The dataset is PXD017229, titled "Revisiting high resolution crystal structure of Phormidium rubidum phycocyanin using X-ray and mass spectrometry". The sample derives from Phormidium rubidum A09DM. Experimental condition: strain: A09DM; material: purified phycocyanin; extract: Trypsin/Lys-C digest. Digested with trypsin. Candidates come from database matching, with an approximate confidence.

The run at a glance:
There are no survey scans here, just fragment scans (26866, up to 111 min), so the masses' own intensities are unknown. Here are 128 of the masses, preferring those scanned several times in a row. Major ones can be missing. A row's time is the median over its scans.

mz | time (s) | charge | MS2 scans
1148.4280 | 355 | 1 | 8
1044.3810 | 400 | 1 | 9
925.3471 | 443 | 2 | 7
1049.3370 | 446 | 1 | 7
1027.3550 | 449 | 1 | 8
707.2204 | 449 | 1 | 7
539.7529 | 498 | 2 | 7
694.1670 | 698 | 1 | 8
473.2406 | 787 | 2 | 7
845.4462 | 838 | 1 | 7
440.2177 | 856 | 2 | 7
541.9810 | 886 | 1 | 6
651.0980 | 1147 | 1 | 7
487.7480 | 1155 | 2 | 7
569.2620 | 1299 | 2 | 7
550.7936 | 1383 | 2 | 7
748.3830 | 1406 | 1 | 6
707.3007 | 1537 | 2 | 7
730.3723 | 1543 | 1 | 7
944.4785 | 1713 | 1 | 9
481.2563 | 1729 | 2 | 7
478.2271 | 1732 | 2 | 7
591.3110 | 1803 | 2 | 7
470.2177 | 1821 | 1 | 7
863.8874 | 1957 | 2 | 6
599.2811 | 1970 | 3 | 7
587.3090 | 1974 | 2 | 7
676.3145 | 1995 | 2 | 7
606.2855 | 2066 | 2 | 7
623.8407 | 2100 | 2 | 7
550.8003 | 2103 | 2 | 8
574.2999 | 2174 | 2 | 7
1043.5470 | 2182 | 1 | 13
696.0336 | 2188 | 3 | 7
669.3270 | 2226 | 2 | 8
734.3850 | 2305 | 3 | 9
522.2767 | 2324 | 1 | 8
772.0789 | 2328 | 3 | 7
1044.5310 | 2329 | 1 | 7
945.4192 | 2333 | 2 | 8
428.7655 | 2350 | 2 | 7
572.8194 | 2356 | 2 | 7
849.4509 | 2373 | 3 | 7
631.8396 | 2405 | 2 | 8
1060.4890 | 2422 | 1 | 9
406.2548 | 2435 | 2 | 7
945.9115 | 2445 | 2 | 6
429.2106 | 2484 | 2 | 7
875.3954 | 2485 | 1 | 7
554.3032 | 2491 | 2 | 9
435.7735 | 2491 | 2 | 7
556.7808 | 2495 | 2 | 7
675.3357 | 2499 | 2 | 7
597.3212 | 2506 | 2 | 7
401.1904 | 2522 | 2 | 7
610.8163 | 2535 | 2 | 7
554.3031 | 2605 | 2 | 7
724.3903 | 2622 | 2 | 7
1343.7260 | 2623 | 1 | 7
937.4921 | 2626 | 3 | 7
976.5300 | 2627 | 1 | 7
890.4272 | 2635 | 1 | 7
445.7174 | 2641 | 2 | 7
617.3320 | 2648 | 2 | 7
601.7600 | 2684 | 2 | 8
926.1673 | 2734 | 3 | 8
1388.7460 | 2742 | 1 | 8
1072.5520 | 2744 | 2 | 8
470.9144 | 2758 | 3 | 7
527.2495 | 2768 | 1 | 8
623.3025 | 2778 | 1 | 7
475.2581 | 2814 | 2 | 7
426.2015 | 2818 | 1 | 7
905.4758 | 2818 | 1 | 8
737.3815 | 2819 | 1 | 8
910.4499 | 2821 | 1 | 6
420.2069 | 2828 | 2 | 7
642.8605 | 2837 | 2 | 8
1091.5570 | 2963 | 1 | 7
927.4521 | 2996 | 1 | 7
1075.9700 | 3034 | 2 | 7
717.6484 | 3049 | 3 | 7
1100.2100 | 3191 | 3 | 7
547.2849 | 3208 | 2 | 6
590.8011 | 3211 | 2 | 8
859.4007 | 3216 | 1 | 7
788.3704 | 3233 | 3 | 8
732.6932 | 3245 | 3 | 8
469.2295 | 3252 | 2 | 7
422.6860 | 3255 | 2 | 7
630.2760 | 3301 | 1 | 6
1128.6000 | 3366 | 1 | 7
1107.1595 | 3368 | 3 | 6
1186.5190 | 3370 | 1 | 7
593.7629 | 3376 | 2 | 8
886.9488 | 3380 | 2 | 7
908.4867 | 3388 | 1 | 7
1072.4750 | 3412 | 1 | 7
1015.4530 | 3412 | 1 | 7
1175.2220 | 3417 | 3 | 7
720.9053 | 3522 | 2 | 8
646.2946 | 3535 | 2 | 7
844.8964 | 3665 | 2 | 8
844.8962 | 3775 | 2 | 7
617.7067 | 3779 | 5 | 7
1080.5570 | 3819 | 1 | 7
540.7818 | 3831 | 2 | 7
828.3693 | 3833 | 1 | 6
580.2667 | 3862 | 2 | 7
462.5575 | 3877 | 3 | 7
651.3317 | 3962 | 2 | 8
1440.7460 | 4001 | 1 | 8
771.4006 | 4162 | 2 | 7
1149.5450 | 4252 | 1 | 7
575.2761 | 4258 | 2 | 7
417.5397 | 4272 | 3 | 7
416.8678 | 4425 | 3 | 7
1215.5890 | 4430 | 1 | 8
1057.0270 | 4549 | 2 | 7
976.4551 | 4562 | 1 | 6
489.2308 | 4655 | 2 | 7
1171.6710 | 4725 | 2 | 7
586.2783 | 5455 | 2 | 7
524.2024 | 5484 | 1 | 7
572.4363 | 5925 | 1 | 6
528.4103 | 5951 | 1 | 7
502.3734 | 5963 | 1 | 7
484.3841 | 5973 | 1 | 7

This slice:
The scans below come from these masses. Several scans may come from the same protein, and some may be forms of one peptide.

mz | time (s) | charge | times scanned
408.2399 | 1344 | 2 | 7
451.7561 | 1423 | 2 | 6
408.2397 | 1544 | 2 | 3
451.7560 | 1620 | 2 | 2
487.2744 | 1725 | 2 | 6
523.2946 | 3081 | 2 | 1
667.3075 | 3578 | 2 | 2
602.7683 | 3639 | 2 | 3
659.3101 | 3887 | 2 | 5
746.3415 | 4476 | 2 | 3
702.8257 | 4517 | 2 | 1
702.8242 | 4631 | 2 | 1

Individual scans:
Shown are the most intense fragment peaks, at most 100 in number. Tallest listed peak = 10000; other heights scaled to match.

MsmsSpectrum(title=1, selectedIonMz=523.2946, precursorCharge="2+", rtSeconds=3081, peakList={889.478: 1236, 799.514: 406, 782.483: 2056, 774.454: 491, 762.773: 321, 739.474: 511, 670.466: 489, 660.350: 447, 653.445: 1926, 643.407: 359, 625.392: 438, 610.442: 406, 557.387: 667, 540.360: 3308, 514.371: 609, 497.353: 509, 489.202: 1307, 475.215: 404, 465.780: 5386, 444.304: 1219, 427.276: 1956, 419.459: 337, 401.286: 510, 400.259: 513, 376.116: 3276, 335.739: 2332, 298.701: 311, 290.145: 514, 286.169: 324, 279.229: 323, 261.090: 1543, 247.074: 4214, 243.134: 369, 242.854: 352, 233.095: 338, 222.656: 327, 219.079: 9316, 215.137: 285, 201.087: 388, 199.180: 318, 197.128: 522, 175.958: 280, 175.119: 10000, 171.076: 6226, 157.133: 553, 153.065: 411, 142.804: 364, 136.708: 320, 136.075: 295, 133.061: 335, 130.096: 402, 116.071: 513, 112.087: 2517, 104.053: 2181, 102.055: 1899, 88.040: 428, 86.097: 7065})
Ions assigned: -
What it could be: unidentified

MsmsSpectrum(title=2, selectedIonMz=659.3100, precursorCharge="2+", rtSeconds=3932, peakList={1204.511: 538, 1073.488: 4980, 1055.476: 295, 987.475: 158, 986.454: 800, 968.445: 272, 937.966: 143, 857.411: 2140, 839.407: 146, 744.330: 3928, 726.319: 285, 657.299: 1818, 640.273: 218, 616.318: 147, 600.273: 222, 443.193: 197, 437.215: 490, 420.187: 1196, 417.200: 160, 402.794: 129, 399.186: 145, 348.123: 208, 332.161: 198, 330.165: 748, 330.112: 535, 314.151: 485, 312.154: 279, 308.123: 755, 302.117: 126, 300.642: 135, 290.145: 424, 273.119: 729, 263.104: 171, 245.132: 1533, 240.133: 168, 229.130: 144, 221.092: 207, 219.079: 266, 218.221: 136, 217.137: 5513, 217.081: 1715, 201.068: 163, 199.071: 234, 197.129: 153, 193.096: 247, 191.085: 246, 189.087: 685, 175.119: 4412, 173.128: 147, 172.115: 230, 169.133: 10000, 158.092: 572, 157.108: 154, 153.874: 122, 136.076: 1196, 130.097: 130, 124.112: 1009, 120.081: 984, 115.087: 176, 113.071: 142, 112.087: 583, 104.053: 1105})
Ions assigned: 175.119 = y1 | 290.145 = y2 | 437.215 = y3 | 600.273 = y4 | 744.330 = y6 | 857.411 = y7 | 986.454 = y8 | 1073.488 = y9 | 1204.511 = y10 | 245.132 = b2 | 332.161 = b3 | 157.108 = y1-H2O | 158.092 = y1-NH3 | 273.119 = y2-NH3 | 420.187 = y3-NH3 | 726.319 = y6-H2O | 839.407 = y7-H2O | 968.445 = y8-H2O | 1055.476 = y9-H2O | 314.151 = b3-H2O | 443.193 = b4-H2O | 217.137 = a2 | 189.087 = SE-CO internal | 191.085 = MS-CO internal | 199.071 = SE-H2O internal | 201.068 = MS-H2O internal | 217.081 = SE internal | 219.079 = MS internal | 263.104 = FD internal | 308.123 = GSY internal | 312.154 = SEI-H2O internal | 330.112 = MSE-H2O internal | 330.165 = SEI internal | 348.123 = MSE internal | 104.053 = immonium M | 112.087 = immonium R-NH3 | 120.081 = immonium F | 136.076 = immonium Y
What it could be: {"LMSEIGSYFDR": 0.85, "LMSEISGYFDR": 0.15}
Source protein: Phycocyanin, beta subunit (Osc7112_2009, K9VE97, Phormidium nigroviride)

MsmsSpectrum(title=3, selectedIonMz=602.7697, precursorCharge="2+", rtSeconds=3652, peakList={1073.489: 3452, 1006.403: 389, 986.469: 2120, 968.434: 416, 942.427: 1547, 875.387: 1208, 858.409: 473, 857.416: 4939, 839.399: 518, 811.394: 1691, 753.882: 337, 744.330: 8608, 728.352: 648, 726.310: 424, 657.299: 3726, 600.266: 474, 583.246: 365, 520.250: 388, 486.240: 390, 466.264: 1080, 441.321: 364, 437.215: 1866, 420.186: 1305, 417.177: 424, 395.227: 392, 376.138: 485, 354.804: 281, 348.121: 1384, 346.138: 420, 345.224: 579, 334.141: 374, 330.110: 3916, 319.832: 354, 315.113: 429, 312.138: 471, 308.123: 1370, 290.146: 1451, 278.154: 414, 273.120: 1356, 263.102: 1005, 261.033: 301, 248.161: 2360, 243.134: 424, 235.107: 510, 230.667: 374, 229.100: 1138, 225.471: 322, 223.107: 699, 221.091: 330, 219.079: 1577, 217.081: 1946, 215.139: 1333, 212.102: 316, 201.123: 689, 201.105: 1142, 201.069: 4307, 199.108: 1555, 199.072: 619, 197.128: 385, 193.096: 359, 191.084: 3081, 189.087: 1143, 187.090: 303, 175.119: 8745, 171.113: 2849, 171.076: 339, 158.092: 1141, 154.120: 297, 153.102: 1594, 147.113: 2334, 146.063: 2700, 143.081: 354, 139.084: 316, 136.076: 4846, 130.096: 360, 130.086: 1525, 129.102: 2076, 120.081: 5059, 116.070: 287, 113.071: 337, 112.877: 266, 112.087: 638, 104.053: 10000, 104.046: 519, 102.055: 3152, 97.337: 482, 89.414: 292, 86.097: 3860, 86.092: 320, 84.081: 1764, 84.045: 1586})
Against scan 2, the neutral mass is about 113.08 Da lighter. Recurring here: scan 2's y1, y2, y3, y6, y7 and y9. Shifted by that mass: that scan's b3 to 219.079 (b2 here).
Ions assigned: 175.119 = y1 | 290.146 = y2 | 437.215 = y3 | 744.330 = y6 | 857.416 = y7 | 1073.489 = y9 | 219.079 = b2 | 348.121 = b3 | 158.092 = y1-NH3 | 273.120 = y2-NH3 | 420.186 = y3-NH3 | 583.246 = y4-NH3 | 839.399 = y7-H2O | 201.069 = b2-H2O | 330.110 = b3-H2O | 191.084 = a2 | 171.113 = IG internal | 189.087 = SE-CO internal | 199.072 = SE-H2O internal | 215.139 = EI-CO internal | 217.081 = SE internal | 235.107 = FD-CO internal | 243.134 = EI internal | 263.102 = FD internal | 308.123 = GSY internal | 84.045 = immonium E-H2O | 86.097 = immonium L/I | 102.055 = immonium E | 104.053 = immonium M | 112.087 = immonium R-NH3 | 120.081 = immonium F | 136.076 = immonium Y
What it could be: {"MSEIGSYFDR": 0.95}
Source protein: Phycocyanin, beta subunit (Osc7112_2009, K9VE97, Phormidium nigroviride)

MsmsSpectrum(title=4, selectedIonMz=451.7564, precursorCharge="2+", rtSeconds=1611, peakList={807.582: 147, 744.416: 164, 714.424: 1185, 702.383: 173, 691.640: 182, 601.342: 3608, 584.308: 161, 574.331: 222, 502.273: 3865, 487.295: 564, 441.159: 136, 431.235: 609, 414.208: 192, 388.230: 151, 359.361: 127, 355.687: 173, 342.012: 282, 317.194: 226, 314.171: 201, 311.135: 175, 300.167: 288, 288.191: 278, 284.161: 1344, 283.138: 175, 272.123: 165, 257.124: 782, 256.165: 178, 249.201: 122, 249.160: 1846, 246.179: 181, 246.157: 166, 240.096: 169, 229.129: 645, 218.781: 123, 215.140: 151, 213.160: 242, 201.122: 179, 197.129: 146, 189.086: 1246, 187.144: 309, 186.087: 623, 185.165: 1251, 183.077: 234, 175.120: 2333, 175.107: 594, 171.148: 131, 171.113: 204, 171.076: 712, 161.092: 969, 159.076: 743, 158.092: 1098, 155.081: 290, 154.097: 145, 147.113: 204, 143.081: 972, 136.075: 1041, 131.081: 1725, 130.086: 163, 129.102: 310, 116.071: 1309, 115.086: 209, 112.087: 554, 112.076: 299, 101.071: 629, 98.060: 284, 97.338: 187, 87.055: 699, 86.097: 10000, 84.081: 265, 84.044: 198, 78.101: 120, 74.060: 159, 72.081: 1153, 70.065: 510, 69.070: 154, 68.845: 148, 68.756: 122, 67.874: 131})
Ions assigned: 175.120 = y1 | 246.157 = y2 | 317.194 = y3 | 431.235 = y4 | 502.273 = y5 | 601.342 = y6 | 714.424 = y7 | 189.086 = b2 | 158.092 = y1-NH3 | 229.129 = y2-NH3 | 300.167 = y3-NH3 | 414.208 = y4-NH3 | 584.308 = y6-NH3 | 171.076 = b2-H2O | 284.161 = b3-H2O | 161.092 = a2 | 115.086 = AA-CO internal | 143.081 = AA internal | 171.113 = VA internal | 185.165 = IV-CO internal | 186.087 = AN internal | 187.144 = TI-CO internal | 197.129 = TI-H2O internal | 213.160 = IV internal | 215.140 = TI internal | 257.124 = ANA internal | 72.081 = immonium V | 74.060 = immonium T | 86.097 = immonium L/I | 87.055 = immonium N | 112.087 = immonium R-NH3
What it could be: {"STIVANAAR": 0.99}
Source protein: Phycocyanin, beta subunit (Osc7112_2009, K9VE97, Phormidium nigroviride)

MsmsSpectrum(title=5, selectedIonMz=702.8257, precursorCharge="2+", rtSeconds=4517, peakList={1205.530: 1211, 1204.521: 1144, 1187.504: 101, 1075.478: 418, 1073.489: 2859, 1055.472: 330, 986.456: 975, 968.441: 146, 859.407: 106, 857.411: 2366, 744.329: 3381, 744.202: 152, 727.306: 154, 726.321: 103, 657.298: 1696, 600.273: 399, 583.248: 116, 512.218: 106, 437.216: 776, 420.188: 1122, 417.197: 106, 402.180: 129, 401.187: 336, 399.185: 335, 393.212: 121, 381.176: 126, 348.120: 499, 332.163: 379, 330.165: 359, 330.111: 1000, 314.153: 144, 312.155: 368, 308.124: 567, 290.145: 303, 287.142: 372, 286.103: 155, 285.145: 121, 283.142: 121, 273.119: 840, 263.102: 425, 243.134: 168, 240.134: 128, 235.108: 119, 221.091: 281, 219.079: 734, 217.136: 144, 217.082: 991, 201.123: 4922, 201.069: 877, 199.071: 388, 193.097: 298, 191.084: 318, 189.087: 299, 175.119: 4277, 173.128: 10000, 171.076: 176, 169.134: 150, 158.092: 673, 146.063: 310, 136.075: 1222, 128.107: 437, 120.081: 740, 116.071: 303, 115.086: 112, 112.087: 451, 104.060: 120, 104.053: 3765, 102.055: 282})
Compared with scan 2, this peptide measures about 87.03 Da heavier. The peaks in common include scan 2's y2, y3, y4, y6, y7, y8, y9 and y10. Shifted by that mass: scan 2's b2 to 332.163 (b3 here).
Ions assigned: 175.119 = y1 | 290.145 = y2 | 437.216 = y3 | 600.273 = y4 | 744.329 = y6 | 857.411 = y7 | 986.456 = y8 | 1073.489 = y9 | 1204.521 = y10 | 201.123 = b2 | 332.163 = b3 | 968.441 = b9 | 158.092 = y1-NH3 | 273.119 = y2-NH3 | 420.188 = y3-NH3 | 583.248 = y4-NH3 | 726.321 = y6-H2O | 727.306 = y6-NH3 | 1055.472 = y9-H2O | 1187.504 = y10-NH3 | 314.153 = b3-H2O | 401.187 = b4-H2O | 173.128 = a2 | 189.087 = SE-CO internal | 191.084 = MS-CO internal | 199.071 = SE-H2O internal | 201.069 = MS-H2O internal | 217.082 = SE internal | 219.079 = MS internal | 235.108 = FD-CO internal | 243.134 = EI internal | 263.102 = FD internal | 308.124 = GSY internal | 312.155 = SEI-H2O internal | 330.111 = MSE-H2O internal | 330.165 = SEI internal | 348.120 = MSE internal | 102.055 = immonium E | 104.053 = immonium M | 112.087 = immonium R-NH3 | 120.081 = immonium F | 136.075 = immonium Y | 1205.530 = y10 isotope
What it could be: {"SLMSEIGSYFDR": 0.95}
Source protein: Phycocyanin, beta subunit (Osc7112_2009, K9VE97, Phormidium nigroviride)

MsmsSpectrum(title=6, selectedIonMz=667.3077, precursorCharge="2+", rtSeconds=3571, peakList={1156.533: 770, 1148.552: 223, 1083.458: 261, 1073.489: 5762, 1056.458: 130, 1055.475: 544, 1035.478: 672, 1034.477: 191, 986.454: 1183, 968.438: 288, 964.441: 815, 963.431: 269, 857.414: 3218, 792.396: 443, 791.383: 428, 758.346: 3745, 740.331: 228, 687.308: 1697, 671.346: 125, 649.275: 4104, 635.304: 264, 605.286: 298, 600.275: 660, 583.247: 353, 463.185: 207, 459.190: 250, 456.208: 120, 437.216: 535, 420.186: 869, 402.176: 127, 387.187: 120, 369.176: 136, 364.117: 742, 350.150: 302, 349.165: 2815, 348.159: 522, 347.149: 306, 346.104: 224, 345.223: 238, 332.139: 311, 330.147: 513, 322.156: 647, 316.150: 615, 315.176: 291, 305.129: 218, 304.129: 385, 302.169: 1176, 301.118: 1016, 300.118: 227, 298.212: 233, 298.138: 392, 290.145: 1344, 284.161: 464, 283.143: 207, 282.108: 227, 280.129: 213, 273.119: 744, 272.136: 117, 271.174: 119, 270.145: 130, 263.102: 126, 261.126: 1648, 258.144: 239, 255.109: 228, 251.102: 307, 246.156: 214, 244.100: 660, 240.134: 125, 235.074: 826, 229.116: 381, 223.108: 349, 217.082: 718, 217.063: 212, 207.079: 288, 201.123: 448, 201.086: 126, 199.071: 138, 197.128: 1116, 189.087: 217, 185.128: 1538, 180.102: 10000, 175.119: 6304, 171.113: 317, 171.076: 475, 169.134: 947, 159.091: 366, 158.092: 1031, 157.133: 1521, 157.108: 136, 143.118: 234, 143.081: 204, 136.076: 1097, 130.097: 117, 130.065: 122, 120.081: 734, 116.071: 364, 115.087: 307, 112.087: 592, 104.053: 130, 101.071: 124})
Relative to scan 2, this peptide measures about 16.00 Da heavier. Shared peaks include scan 2's y1, y2, y3, y4, y7, y8 and y9. Moved by the same mass: scan 2's b2 to 261.126, b3 to 348.159.
Ions assigned: 175.119 = y1 | 290.145 = y2 | 437.216 = y3 | 600.275 = y4 | 687.308 = y5 | 857.414 = y7 | 986.454 = y8 | 1073.489 = y9 | 261.126 = b2 | 348.159 = b3 | 157.108 = y1-H2O | 158.092 = y1-NH3 | 272.136 = y2-H2O | 273.119 = y2-NH3 | 420.186 = y3-NH3 | 583.247 = y4-NH3 | 968.438 = y8-H2O | 1055.475 = y9-H2O | 1056.458 = y9-NH3 | 1156.533 = y10-CH4SO | 197.128 = b2-CH4SO | 284.161 = b3-CH4SO | 330.147 = b3-H2O | 459.190 = b4-H2O | 635.304 = precursor-CH4SO++ | 240.134 = IGS-H2O internal | 258.144 = IGS internal | 346.104 = M(ox)SE-H2O internal | 364.117 = M(ox)SE internal | 387.187 = SEIG internal | 104.053 = immonium M | 112.087 = immonium R-NH3 | 120.081 = immonium F | 136.076 = immonium Y
What it could be: {"LM(ox)SEIGSYFDR": 0.99}
Source protein: Phycocyanin, beta subunit (Osc7112_2009, K9VE97, Phormidium nigroviride)

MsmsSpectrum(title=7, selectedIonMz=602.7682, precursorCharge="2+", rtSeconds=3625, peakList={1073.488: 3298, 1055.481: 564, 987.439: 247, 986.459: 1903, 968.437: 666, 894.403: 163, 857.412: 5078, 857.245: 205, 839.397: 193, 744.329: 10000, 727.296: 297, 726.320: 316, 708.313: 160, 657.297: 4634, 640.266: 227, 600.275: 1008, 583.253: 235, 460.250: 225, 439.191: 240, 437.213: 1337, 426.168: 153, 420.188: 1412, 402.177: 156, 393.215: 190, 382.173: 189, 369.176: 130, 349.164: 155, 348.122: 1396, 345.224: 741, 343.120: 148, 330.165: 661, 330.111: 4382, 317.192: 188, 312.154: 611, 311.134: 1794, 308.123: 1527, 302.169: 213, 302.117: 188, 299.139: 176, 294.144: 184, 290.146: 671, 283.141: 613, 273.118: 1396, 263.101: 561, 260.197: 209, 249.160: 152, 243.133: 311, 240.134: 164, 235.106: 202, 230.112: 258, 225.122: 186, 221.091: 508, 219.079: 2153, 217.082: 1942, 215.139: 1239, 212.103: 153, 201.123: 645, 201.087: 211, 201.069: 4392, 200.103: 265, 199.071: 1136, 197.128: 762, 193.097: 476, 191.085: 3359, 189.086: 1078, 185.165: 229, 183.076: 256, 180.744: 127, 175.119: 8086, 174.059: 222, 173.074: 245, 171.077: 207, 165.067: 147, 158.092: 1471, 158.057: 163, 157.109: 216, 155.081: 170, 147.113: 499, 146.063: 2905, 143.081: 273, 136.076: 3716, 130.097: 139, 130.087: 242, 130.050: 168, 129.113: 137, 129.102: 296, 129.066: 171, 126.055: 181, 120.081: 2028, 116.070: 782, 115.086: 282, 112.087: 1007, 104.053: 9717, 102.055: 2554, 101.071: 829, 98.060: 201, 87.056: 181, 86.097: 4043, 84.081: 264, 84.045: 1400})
The same precursor as scan 3 and at about the same time. The peaks in common include that scan's b2, b3, y1, y2, y3, y6, y7 and y9.
Ions assigned: 175.119 = y1 | 290.146 = y2 | 437.213 = y3 | 600.275 = y4 | 744.329 = y6 | 857.412 = y7 | 986.459 = y8 | 1073.488 = y9 | 219.079 = b2 | 348.122 = b3 | 157.109 = y1-H2O | 158.092 = y1-NH3 | 273.118 = y2-NH3 | 420.188 = y3-NH3 | 583.253 = y4-NH3 | 726.320 = y6-H2O | 727.296 = y6-NH3 | 839.397 = y7-H2O | 968.437 = y8-H2O | 1055.481 = y9-H2O | 201.069 = b2-H2O | 330.111 = b3-H2O | 191.085 = a2 | 189.086 = SE-CO internal | 199.071 = SE-H2O internal | 215.139 = EI-CO internal | 217.082 = SE internal | 225.122 = EI-H2O internal | 235.106 = FD-CO internal | 243.133 = EI internal | 263.101 = FD internal | 308.123 = GSY internal | 312.154 = SEI-H2O internal | 330.165 = SEI internal | 426.168 = YFD internal | 84.045 = immonium E-H2O | 86.097 = immonium L/I | 102.055 = immonium E | 104.053 = immonium M | 112.087 = immonium R-NH3 | 120.081 = immonium F | 129.113 = immonium R | 136.076 = immonium Y
What it could be: {"MSEIGSYFDR": 0.85, "MSEISGYFDR": 0.15}
Source protein: Phycocyanin, beta subunit (Osc7112_2009, K9VE97, Phormidium nigroviride)

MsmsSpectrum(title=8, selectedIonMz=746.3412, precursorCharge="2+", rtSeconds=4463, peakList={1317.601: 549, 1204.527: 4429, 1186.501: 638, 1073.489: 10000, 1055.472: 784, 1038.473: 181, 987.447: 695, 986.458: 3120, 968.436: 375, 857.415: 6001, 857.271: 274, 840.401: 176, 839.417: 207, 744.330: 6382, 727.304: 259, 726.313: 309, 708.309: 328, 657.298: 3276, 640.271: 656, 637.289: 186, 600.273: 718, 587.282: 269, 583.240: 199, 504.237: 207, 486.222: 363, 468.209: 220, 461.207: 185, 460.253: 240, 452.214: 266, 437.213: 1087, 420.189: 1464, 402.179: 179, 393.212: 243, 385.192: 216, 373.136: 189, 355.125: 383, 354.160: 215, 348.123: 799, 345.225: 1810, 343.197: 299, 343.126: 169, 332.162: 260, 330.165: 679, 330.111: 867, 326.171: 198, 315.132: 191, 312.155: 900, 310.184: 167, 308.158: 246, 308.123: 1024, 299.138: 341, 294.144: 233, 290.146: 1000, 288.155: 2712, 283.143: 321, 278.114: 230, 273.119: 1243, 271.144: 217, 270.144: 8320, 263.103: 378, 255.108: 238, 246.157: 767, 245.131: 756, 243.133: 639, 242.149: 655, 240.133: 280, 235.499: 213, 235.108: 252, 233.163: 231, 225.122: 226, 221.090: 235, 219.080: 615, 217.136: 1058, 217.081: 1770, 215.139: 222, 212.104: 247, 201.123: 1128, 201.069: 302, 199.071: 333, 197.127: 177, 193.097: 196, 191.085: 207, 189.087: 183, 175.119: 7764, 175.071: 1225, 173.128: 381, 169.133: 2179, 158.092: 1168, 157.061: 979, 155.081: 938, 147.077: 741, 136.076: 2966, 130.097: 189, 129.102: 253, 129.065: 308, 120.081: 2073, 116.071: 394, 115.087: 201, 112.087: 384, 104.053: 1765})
Relative to scan 5, the neutral mass is about 87.03 Da heavier. Shared peaks include that scan's y2, y3, y4, y6, y7, y8, y9 and y10. Shifted by that mass: scan 5's b2 to 288.155 (b3 here), b9 to 1055.472 (b10 here).
Ions assigned: 175.119 = y1 | 290.146 = y2 | 437.213 = y3 | 600.273 = y4 | 744.330 = y6 | 857.415 = y7 | 986.458 = y8 | 1073.489 = y9 | 1204.527 = y10 | 175.071 = b2 | 288.155 = b3 | 1055.472 = b10 | 158.092 = y1-NH3 | 273.119 = y2-NH3 | 420.189 = y3-NH3 | 726.313 = y6-H2O | 727.304 = y6-NH3 | 157.061 = b2-H2O | 270.144 = b3-H2O | 147.077 = a2 | 173.128 = SL-CO internal | 189.087 = SE-CO internal | 191.085 = MS-CO internal | 199.071 = SE-H2O internal | 201.069 = MS-H2O internal | 201.123 = SL internal | 215.139 = EI-CO internal | 217.081 = SE internal | 217.136 = LM-CO internal | 219.080 = MS internal | 225.122 = EI-H2O internal | 235.108 = FD-CO internal | 243.133 = EI internal | 245.131 = LM internal | 263.103 = FD internal | 308.123 = GSY internal | 312.155 = SEI-H2O internal | 330.111 = MSE-H2O internal | 330.165 = SEI internal | 332.162 = SLM internal | 348.123 = MSE internal | 461.207 = LMSE internal | 104.053 = immonium M | 112.087 = immonium R-NH3 | 120.081 = immonium F | 136.076 = immonium Y
What it could be: {"SSLMSEIGSYFDR": 0.90, "SSLMSEISGYFDR": 0.10}
Source protein: Phycocyanin, beta subunit (Osc7112_2009, K9VE97, Phormidium nigroviride)

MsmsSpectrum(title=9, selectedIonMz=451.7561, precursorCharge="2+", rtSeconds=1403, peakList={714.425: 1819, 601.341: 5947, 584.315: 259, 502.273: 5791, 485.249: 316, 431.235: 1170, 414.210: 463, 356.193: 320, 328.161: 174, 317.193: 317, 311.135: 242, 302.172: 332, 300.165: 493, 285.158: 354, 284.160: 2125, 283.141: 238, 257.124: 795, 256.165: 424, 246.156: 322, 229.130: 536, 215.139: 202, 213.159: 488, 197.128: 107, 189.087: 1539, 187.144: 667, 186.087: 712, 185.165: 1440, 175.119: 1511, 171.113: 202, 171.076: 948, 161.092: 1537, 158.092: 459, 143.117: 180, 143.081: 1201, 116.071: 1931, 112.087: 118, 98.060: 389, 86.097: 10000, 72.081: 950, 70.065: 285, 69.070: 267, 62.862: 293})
Same precursor as scan 4, but 3 min earlier. The peaks in common include that scan's b2, y1, y2, y3, y4, y5, y6 and y7.
Ions assigned: 175.119 = y1 | 246.156 = y2 | 317.193 = y3 | 431.235 = y4 | 502.273 = y5 | 601.341 = y6 | 714.425 = y7 | 189.087 = b2 | 302.172 = b3 | 158.092 = y1-NH3 | 229.130 = y2-NH3 | 300.165 = y3-NH3 | 414.210 = y4-NH3 | 485.249 = y5-NH3 | 584.315 = y6-NH3 | 171.076 = b2-H2O | 284.160 = b3-H2O | 161.092 = a2 | 143.081 = AA internal | 143.117 = VA-CO internal | 171.113 = VA internal | 185.165 = IV-CO internal | 186.087 = AN internal | 187.144 = TI-CO internal | 197.128 = TI-H2O internal | 213.159 = IV internal | 215.139 = TI internal | 257.124 = ANA internal | 285.158 = VAN internal | 328.161 = ANAA internal | 356.193 = VANA internal | 72.081 = immonium V | 86.097 = immonium L/I | 112.087 = immonium R-NH3
What it could be: {"STIVANAAR": 0.99}
Source protein: Phycocyanin, beta subunit (Osc7112_2009, K9VE97, Phormidium nigroviride)

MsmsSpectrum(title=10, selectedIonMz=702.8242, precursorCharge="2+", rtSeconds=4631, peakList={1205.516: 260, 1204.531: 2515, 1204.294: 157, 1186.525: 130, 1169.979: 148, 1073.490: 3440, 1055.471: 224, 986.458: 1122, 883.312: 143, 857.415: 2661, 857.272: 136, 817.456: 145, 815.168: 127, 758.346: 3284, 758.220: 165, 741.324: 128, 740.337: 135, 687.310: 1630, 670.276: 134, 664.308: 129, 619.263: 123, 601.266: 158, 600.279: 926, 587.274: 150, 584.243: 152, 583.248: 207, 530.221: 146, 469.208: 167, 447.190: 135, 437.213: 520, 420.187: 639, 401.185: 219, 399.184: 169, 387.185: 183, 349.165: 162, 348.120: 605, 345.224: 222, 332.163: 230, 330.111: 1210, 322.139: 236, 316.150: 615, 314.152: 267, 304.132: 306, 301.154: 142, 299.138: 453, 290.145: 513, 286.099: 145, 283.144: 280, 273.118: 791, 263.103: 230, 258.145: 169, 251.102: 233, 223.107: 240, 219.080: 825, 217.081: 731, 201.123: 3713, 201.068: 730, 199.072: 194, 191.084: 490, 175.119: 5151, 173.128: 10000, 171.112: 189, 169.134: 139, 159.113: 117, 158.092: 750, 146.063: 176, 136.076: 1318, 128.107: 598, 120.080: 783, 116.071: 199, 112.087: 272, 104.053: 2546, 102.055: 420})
Same precursor as scan 5, but 2 min later. Shared peaks include that scan's y1, y2, y3, y4, y7, y8, y9 and y10.
Ions assigned: 175.119 = y1 | 290.145 = y2 | 437.213 = y3 | 600.279 = y4 | 687.310 = y5 | 857.415 = y7 | 986.458 = y8 | 1073.490 = y9 | 1204.531 = y10 | 201.123 = b2 | 332.163 = b3 | 158.092 = y1-NH3 | 273.118 = y2-NH3 | 420.187 = y3-NH3 | 583.248 = y4-NH3 | 670.276 = y5-NH3 | 1055.471 = y9-H2O | 1186.525 = y10-H2O | 314.152 = b3-H2O | 401.185 = b4-H2O | 173.128 = a2 | 171.112 = IG internal | 191.084 = MS-CO internal | 199.072 = SE-H2O internal | 201.068 = MS-H2O internal | 217.081 = SE internal | 219.080 = MS internal | 223.107 = SY-CO internal | 251.102 = SY internal | 258.145 = IGS internal | 263.103 = FD internal | 330.111 = MSE-H2O internal | 348.120 = MSE internal | 387.185 = SEIG internal | 102.055 = immonium E | 104.053 = immonium M | 112.087 = immonium R-NH3 | 120.080 = immonium F | 136.076 = immonium Y
What it could be: {"SLMSEIGSYFDR": 0.99}
Source protein: Phycocyanin, beta subunit (Osc7112_2009, K9VE97, Phormidium nigroviride)

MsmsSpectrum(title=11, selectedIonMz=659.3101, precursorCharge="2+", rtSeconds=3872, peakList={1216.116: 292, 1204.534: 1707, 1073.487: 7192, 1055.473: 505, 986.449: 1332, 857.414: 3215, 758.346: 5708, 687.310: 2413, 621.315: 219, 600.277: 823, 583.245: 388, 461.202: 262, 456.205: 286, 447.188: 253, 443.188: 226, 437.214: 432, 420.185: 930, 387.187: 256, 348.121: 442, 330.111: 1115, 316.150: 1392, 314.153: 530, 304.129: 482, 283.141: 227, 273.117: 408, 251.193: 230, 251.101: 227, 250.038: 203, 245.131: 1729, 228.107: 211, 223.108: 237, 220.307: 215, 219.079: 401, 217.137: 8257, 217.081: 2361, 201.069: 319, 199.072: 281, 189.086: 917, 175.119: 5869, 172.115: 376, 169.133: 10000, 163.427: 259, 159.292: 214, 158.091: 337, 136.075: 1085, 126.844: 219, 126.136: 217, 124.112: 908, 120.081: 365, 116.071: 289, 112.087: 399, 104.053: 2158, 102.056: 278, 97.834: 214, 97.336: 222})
The same precursor as scan 2. Recurring here: that scan's b2, y1, y3, y4, y7, y8, y9 and y10.
Ions assigned: 175.119 = y1 | 437.214 = y3 | 600.277 = y4 | 687.310 = y5 | 857.414 = y7 | 986.449 = y8 | 1073.487 = y9 | 1204.534 = y10 | 245.131 = b2 | 461.202 = b4 | 158.091 = y1-NH3 | 273.117 = y2-NH3 | 420.185 = y3-NH3 | 583.245 = y4-NH3 | 1055.473 = y9-H2O | 314.153 = b3-H2O | 217.137 = a2 | 189.086 = SE-CO internal | 199.072 = SE-H2O internal | 201.069 = MS-H2O internal | 217.081 = SE internal | 219.079 = MS internal | 223.108 = SY-CO internal | 251.101 = SY internal | 330.111 = MSE-H2O internal | 348.121 = MSE internal | 387.187 = SEIG internal | 102.056 = immonium E | 104.053 = immonium M | 112.087 = immonium R-NH3 | 120.081 = immonium F | 136.075 = immonium Y
What it could be: {"LMSEIGSYFDR": 0.99}
Source protein: Phycocyanin, beta subunit (Osc7112_2009, K9VE97, Phormidium nigroviride)

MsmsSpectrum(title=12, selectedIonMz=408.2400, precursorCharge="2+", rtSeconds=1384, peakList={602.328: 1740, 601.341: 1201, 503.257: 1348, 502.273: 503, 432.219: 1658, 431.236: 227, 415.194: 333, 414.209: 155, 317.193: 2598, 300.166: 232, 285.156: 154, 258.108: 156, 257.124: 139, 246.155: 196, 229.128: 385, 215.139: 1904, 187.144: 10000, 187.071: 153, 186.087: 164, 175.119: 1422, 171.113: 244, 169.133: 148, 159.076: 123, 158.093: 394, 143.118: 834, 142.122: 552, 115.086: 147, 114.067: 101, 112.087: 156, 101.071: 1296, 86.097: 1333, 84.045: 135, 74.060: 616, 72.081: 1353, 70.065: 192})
Compared with scan 9, the neutral mass is about 87.03 Da lighter. The peaks in common include that scan's y1, y2, y3, y4, y5 and y6. Moved by the same mass: that scan's b3 to 215.139 (b2 here).
Ions assigned: 175.119 = y1 | 246.155 = y2 | 317.193 = y3 | 431.236 = y4 | 502.273 = y5 | 601.341 = y6 | 215.139 = b2 | 158.093 = y1-NH3 | 229.128 = y2-NH3 | 300.166 = y3-NH3 | 414.209 = y4-NH3 | 74.060 = a1 | 187.144 = a2 | 143.118 = VA-CO internal | 171.113 = VA internal | 186.087 = AN internal | 257.124 = ANA internal | 285.156 = VAN internal | 72.081 = immonium V | 86.097 = immonium L/I | 112.087 = immonium R-NH3
What it could be: {"TIVANAAR": 0.99}
Source protein: Phycocyanin, beta subunit (Osc7112_2009, K9VE97, Phormidium nigroviride)

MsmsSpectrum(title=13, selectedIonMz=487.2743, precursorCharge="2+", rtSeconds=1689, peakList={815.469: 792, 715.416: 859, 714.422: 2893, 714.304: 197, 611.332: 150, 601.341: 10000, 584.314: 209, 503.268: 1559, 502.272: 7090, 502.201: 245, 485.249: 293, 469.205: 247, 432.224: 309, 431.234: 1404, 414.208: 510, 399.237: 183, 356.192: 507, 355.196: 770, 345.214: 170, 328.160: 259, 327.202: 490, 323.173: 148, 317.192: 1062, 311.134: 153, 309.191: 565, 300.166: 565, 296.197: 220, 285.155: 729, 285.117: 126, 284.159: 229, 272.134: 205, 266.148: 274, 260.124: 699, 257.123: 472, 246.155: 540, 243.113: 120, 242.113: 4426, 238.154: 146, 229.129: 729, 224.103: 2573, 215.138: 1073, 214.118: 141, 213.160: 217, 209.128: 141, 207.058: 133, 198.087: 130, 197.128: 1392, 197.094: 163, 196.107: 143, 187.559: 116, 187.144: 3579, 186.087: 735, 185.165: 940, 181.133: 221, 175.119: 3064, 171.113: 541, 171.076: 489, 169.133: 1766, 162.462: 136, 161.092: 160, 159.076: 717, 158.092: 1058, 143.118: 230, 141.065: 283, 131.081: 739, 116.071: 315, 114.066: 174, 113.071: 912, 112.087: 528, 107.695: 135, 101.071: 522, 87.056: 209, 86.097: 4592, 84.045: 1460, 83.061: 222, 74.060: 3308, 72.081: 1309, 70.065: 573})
Compared with scan 4, the neutral mass is about 71.04 Da heavier. Shared peaks include that scan's y1, y2, y3, y4, y5, y6 and y7. Shifted by that mass: that scan's b2 to 260.124 (b3 here).
Ions assigned: 175.119 = y1 | 246.155 = y2 | 317.192 = y3 | 431.234 = y4 | 502.272 = y5 | 601.341 = y6 | 714.422 = y7 | 815.469 = y8 | 159.076 = b2 | 260.124 = b3 | 158.092 = y1-NH3 | 229.129 = y2-NH3 | 300.166 = y3-NH3 | 414.208 = y4-NH3 | 485.249 = y5-NH3 | 584.314 = y6-NH3 | 399.237 = y8-H2O++ | 141.065 = b2-H2O | 242.113 = b3-H2O | 355.196 = b4-H2O | 131.081 = a2 | 143.118 = VA-CO internal | 171.113 = VA internal | 185.165 = IV-CO internal | 186.087 = AN internal | 187.144 = TI-CO internal | 197.128 = TI-H2O internal | 213.160 = IV internal | 215.138 = TI internal | 257.123 = ANA internal | 285.155 = VAN internal | 328.160 = ANAA internal | 356.192 = VANA internal | 72.081 = immonium V | 74.060 = immonium T | 86.097 = immonium L/I | 87.056 = immonium N | 112.087 = immonium R-NH3
What it could be: {"ASTIVANAAR": 0.99}
Source protein: Phycocyanin, beta subunit (Osc7112_2009, K9VE97, Phormidium nigroviride)

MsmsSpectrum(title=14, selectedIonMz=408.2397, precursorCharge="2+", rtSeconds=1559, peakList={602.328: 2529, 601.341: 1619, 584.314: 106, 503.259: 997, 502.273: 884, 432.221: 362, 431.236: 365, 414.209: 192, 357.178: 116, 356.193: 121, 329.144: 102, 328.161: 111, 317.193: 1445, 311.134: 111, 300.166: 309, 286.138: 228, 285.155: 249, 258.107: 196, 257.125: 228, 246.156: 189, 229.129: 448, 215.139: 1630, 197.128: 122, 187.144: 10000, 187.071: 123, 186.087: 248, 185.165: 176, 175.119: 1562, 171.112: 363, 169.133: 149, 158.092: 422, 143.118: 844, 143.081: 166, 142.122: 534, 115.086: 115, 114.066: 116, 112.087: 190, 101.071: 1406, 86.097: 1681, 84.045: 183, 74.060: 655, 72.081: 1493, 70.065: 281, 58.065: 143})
Same precursor as scan 12, but 3 min later. Shared peaks include scan 12's b2, y1, y2, y3, y4, y5 and y6.
Ions assigned: 175.119 = y1 | 246.156 = y2 | 317.193 = y3 | 431.236 = y4 | 502.273 = y5 | 601.341 = y6 | 215.139 = b2 | 158.092 = y1-NH3 | 229.129 = y2-NH3 | 300.166 = y3-NH3 | 414.209 = y4-NH3 | 584.314 = y6-NH3 | 197.128 = b2-H2O | 74.060 = a1 | 187.144 = a2 | 115.086 = AA-CO internal | 143.081 = AA internal | 143.118 = VA-CO internal | 171.112 = VA internal | 186.087 = AN internal | 257.125 = ANA internal | 285.155 = VAN internal | 328.161 = ANAA internal | 356.193 = VANA internal | 72.081 = immonium V | 86.097 = immonium L/I | 112.087 = immonium R-NH3
What it could be: {"TIVANAAR": 0.99}
Source protein: Phycocyanin, beta subunit (Osc7112_2009, K9VE97, Phormidium nigroviride)

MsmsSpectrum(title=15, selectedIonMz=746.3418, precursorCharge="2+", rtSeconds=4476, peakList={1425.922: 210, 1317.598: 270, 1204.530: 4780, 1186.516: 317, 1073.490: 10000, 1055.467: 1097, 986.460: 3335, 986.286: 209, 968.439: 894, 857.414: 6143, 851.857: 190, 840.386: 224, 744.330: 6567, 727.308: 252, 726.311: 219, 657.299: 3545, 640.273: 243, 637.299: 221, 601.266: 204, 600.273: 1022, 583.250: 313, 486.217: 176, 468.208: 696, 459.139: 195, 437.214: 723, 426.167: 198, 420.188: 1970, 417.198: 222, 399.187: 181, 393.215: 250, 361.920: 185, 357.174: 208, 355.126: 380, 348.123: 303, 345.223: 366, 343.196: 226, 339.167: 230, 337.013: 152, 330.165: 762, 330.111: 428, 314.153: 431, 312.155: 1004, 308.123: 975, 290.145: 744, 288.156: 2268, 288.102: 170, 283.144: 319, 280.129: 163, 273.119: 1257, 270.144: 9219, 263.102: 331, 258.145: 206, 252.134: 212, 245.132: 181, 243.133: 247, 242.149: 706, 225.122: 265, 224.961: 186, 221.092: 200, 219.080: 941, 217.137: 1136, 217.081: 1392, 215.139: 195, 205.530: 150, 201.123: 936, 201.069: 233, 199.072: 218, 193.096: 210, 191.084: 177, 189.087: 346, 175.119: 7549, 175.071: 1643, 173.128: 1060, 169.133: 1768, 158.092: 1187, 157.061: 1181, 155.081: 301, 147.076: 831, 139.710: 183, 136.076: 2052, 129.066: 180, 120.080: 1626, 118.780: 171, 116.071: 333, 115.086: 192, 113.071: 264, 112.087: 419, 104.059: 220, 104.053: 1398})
Same precursor as scan 8 and at about the same time. The peaks in common include that scan's y2, y3, y4, y6, y7, y8, y9 and y10.
Ions assigned: 175.119 = y1 | 290.145 = y2 | 437.214 = y3 | 600.273 = y4 | 744.330 = y6 | 857.414 = y7 | 986.460 = y8 | 1073.490 = y9 | 1204.530 = y10 | 175.071 = b2 | 288.156 = b3 | 1055.467 = b10 | 158.092 = y1-NH3 | 273.119 = y2-NH3 | 420.188 = y3-NH3 | 583.250 = y4-NH3 | 727.308 = y6-NH3 | 840.386 = y7-NH3 | 968.439 = y8-H2O | 1186.516 = y10-H2O | 157.061 = b2-H2O | 270.144 = b3-H2O | 147.076 = a2 | 173.128 = SL-CO internal | 189.087 = SE-CO internal | 191.084 = MS-CO internal | 199.072 = SE-H2O internal | 201.069 = MS-H2O internal | 201.123 = SL internal | 215.139 = EI-CO internal | 217.081 = SE internal | 217.137 = LM-CO internal | 219.080 = MS internal | 225.122 = EI-H2O internal | 243.133 = EI internal | 245.132 = LM internal | 258.145 = IGS internal | 263.102 = FD internal | 308.123 = GSY internal | 312.155 = SEI-H2O internal | 330.111 = MSE-H2O internal | 330.165 = SEI internal | 348.123 = MSE internal | 426.167 = YFD internal | 104.053 = immonium M | 112.087 = immonium R-NH3 | 120.080 = immonium F | 136.076 = immonium Y
What it could be: {"SSLMSEIGSYFDR": 0.90, "SSLMSEISGYFDR": 0.10}
Source protein: Phycocyanin, beta subunit (Osc7112_2009, K9VE97, Phormidium nigroviride)

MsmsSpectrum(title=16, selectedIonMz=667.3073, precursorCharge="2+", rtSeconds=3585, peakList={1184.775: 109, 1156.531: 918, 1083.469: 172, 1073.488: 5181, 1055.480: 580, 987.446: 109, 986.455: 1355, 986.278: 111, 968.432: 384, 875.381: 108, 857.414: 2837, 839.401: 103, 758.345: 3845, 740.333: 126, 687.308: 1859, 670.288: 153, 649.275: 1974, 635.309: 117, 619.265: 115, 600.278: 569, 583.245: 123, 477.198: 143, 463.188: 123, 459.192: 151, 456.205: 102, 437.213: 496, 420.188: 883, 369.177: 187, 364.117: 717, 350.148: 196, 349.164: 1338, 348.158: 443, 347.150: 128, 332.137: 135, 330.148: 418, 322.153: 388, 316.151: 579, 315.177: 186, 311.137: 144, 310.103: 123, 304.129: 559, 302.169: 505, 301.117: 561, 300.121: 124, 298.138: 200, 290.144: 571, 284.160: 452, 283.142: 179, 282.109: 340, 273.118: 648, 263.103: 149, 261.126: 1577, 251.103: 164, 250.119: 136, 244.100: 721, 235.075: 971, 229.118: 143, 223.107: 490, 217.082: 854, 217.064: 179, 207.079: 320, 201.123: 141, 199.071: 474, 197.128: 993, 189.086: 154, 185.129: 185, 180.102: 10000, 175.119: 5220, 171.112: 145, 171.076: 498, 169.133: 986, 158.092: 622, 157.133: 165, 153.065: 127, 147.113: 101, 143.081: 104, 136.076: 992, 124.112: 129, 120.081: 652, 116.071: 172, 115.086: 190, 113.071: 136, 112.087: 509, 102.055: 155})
Same precursor as scan 6 and at about the same time. Shared peaks include that scan's y1, y2, y3, y4, y5, y7, y8 and y9.
Ions assigned: 175.119 = y1 | 290.144 = y2 | 437.213 = y3 | 600.278 = y4 | 687.308 = y5 | 857.414 = y7 | 986.455 = y8 | 1073.488 = y9 | 261.126 = b2 | 348.158 = b3 | 477.198 = b4 | 158.092 = y1-NH3 | 273.118 = y2-NH3 | 420.188 = y3-NH3 | 583.245 = y4-NH3 | 670.288 = y5-NH3 | 839.401 = y7-H2O | 1055.480 = y9-H2O | 1156.531 = y10-CH4SO | 197.128 = b2-CH4SO | 284.160 = b3-CH4SO | 330.148 = b3-H2O | 459.192 = b4-H2O | 635.309 = precursor-CH4SO++ | 171.112 = IG internal | 189.086 = SE-CO internal | 199.071 = SE-H2O internal | 207.079 = M(ox)S-CO internal | 217.064 = M(ox)S-H2O internal | 217.082 = SE internal | 223.107 = SY-CO internal | 235.075 = M(ox)S internal | 251.103 = SY internal | 263.103 = FD internal | 283.142 = YF-CO internal | 311.137 = YF internal | 364.117 = M(ox)SE internal | 102.055 = immonium E | 112.087 = immonium R-NH3 | 120.081 = immonium F | 136.076 = immonium Y
What it could be: {"LM(ox)SEIGSYFDR": 0.99}
Source protein: Phycocyanin, beta subunit (Osc7112_2009, K9VE97, Phormidium nigroviride)

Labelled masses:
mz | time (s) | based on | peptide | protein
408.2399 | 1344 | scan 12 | TIVANAAR | Phycocyanin, beta subunit (K9VE97)
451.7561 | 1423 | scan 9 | STIVANAAR | Phycocyanin, beta subunit (K9VE97)
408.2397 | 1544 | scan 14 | TIVANAAR | Phycocyanin, beta subunit (K9VE97)
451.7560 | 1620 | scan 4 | STIVANAAR | Phycocyanin, beta subunit (K9VE97)
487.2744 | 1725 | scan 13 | ASTIVANAAR | Phycocyanin, beta subunit (K9VE97)
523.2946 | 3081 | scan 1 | no label | -
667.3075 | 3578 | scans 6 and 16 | LM(ox)SEIGSYFDR | Phycocyanin, beta subunit (K9VE97)
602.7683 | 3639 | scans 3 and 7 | MSEIGSYFDR | Phycocyanin, beta subunit (K9VE97)
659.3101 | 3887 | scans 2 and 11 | LMSEIGSYFDR | Phycocyanin, beta subunit (K9VE97)
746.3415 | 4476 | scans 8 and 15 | SSLMSEIGSYFDR | Phycocyanin, beta subunit (K9VE97)
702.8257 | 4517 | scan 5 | SLMSEIGSYFDR | Phycocyanin, beta subunit (K9VE97)
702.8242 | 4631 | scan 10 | SLMSEIGSYFDR | Phycocyanin, beta subunit (K9VE97)

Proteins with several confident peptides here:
- Scans 2, 3, 4, 5, 6, 7, 8, 9, 10, 11, 12, 13, 14, 15 and 16: 7 peptides of Phycocyanin, beta subunit (Osc7112_2009, K9VE97, Phormidium nigroviride). These scans cover residues 48-57 and 154-166 of its 172 residues.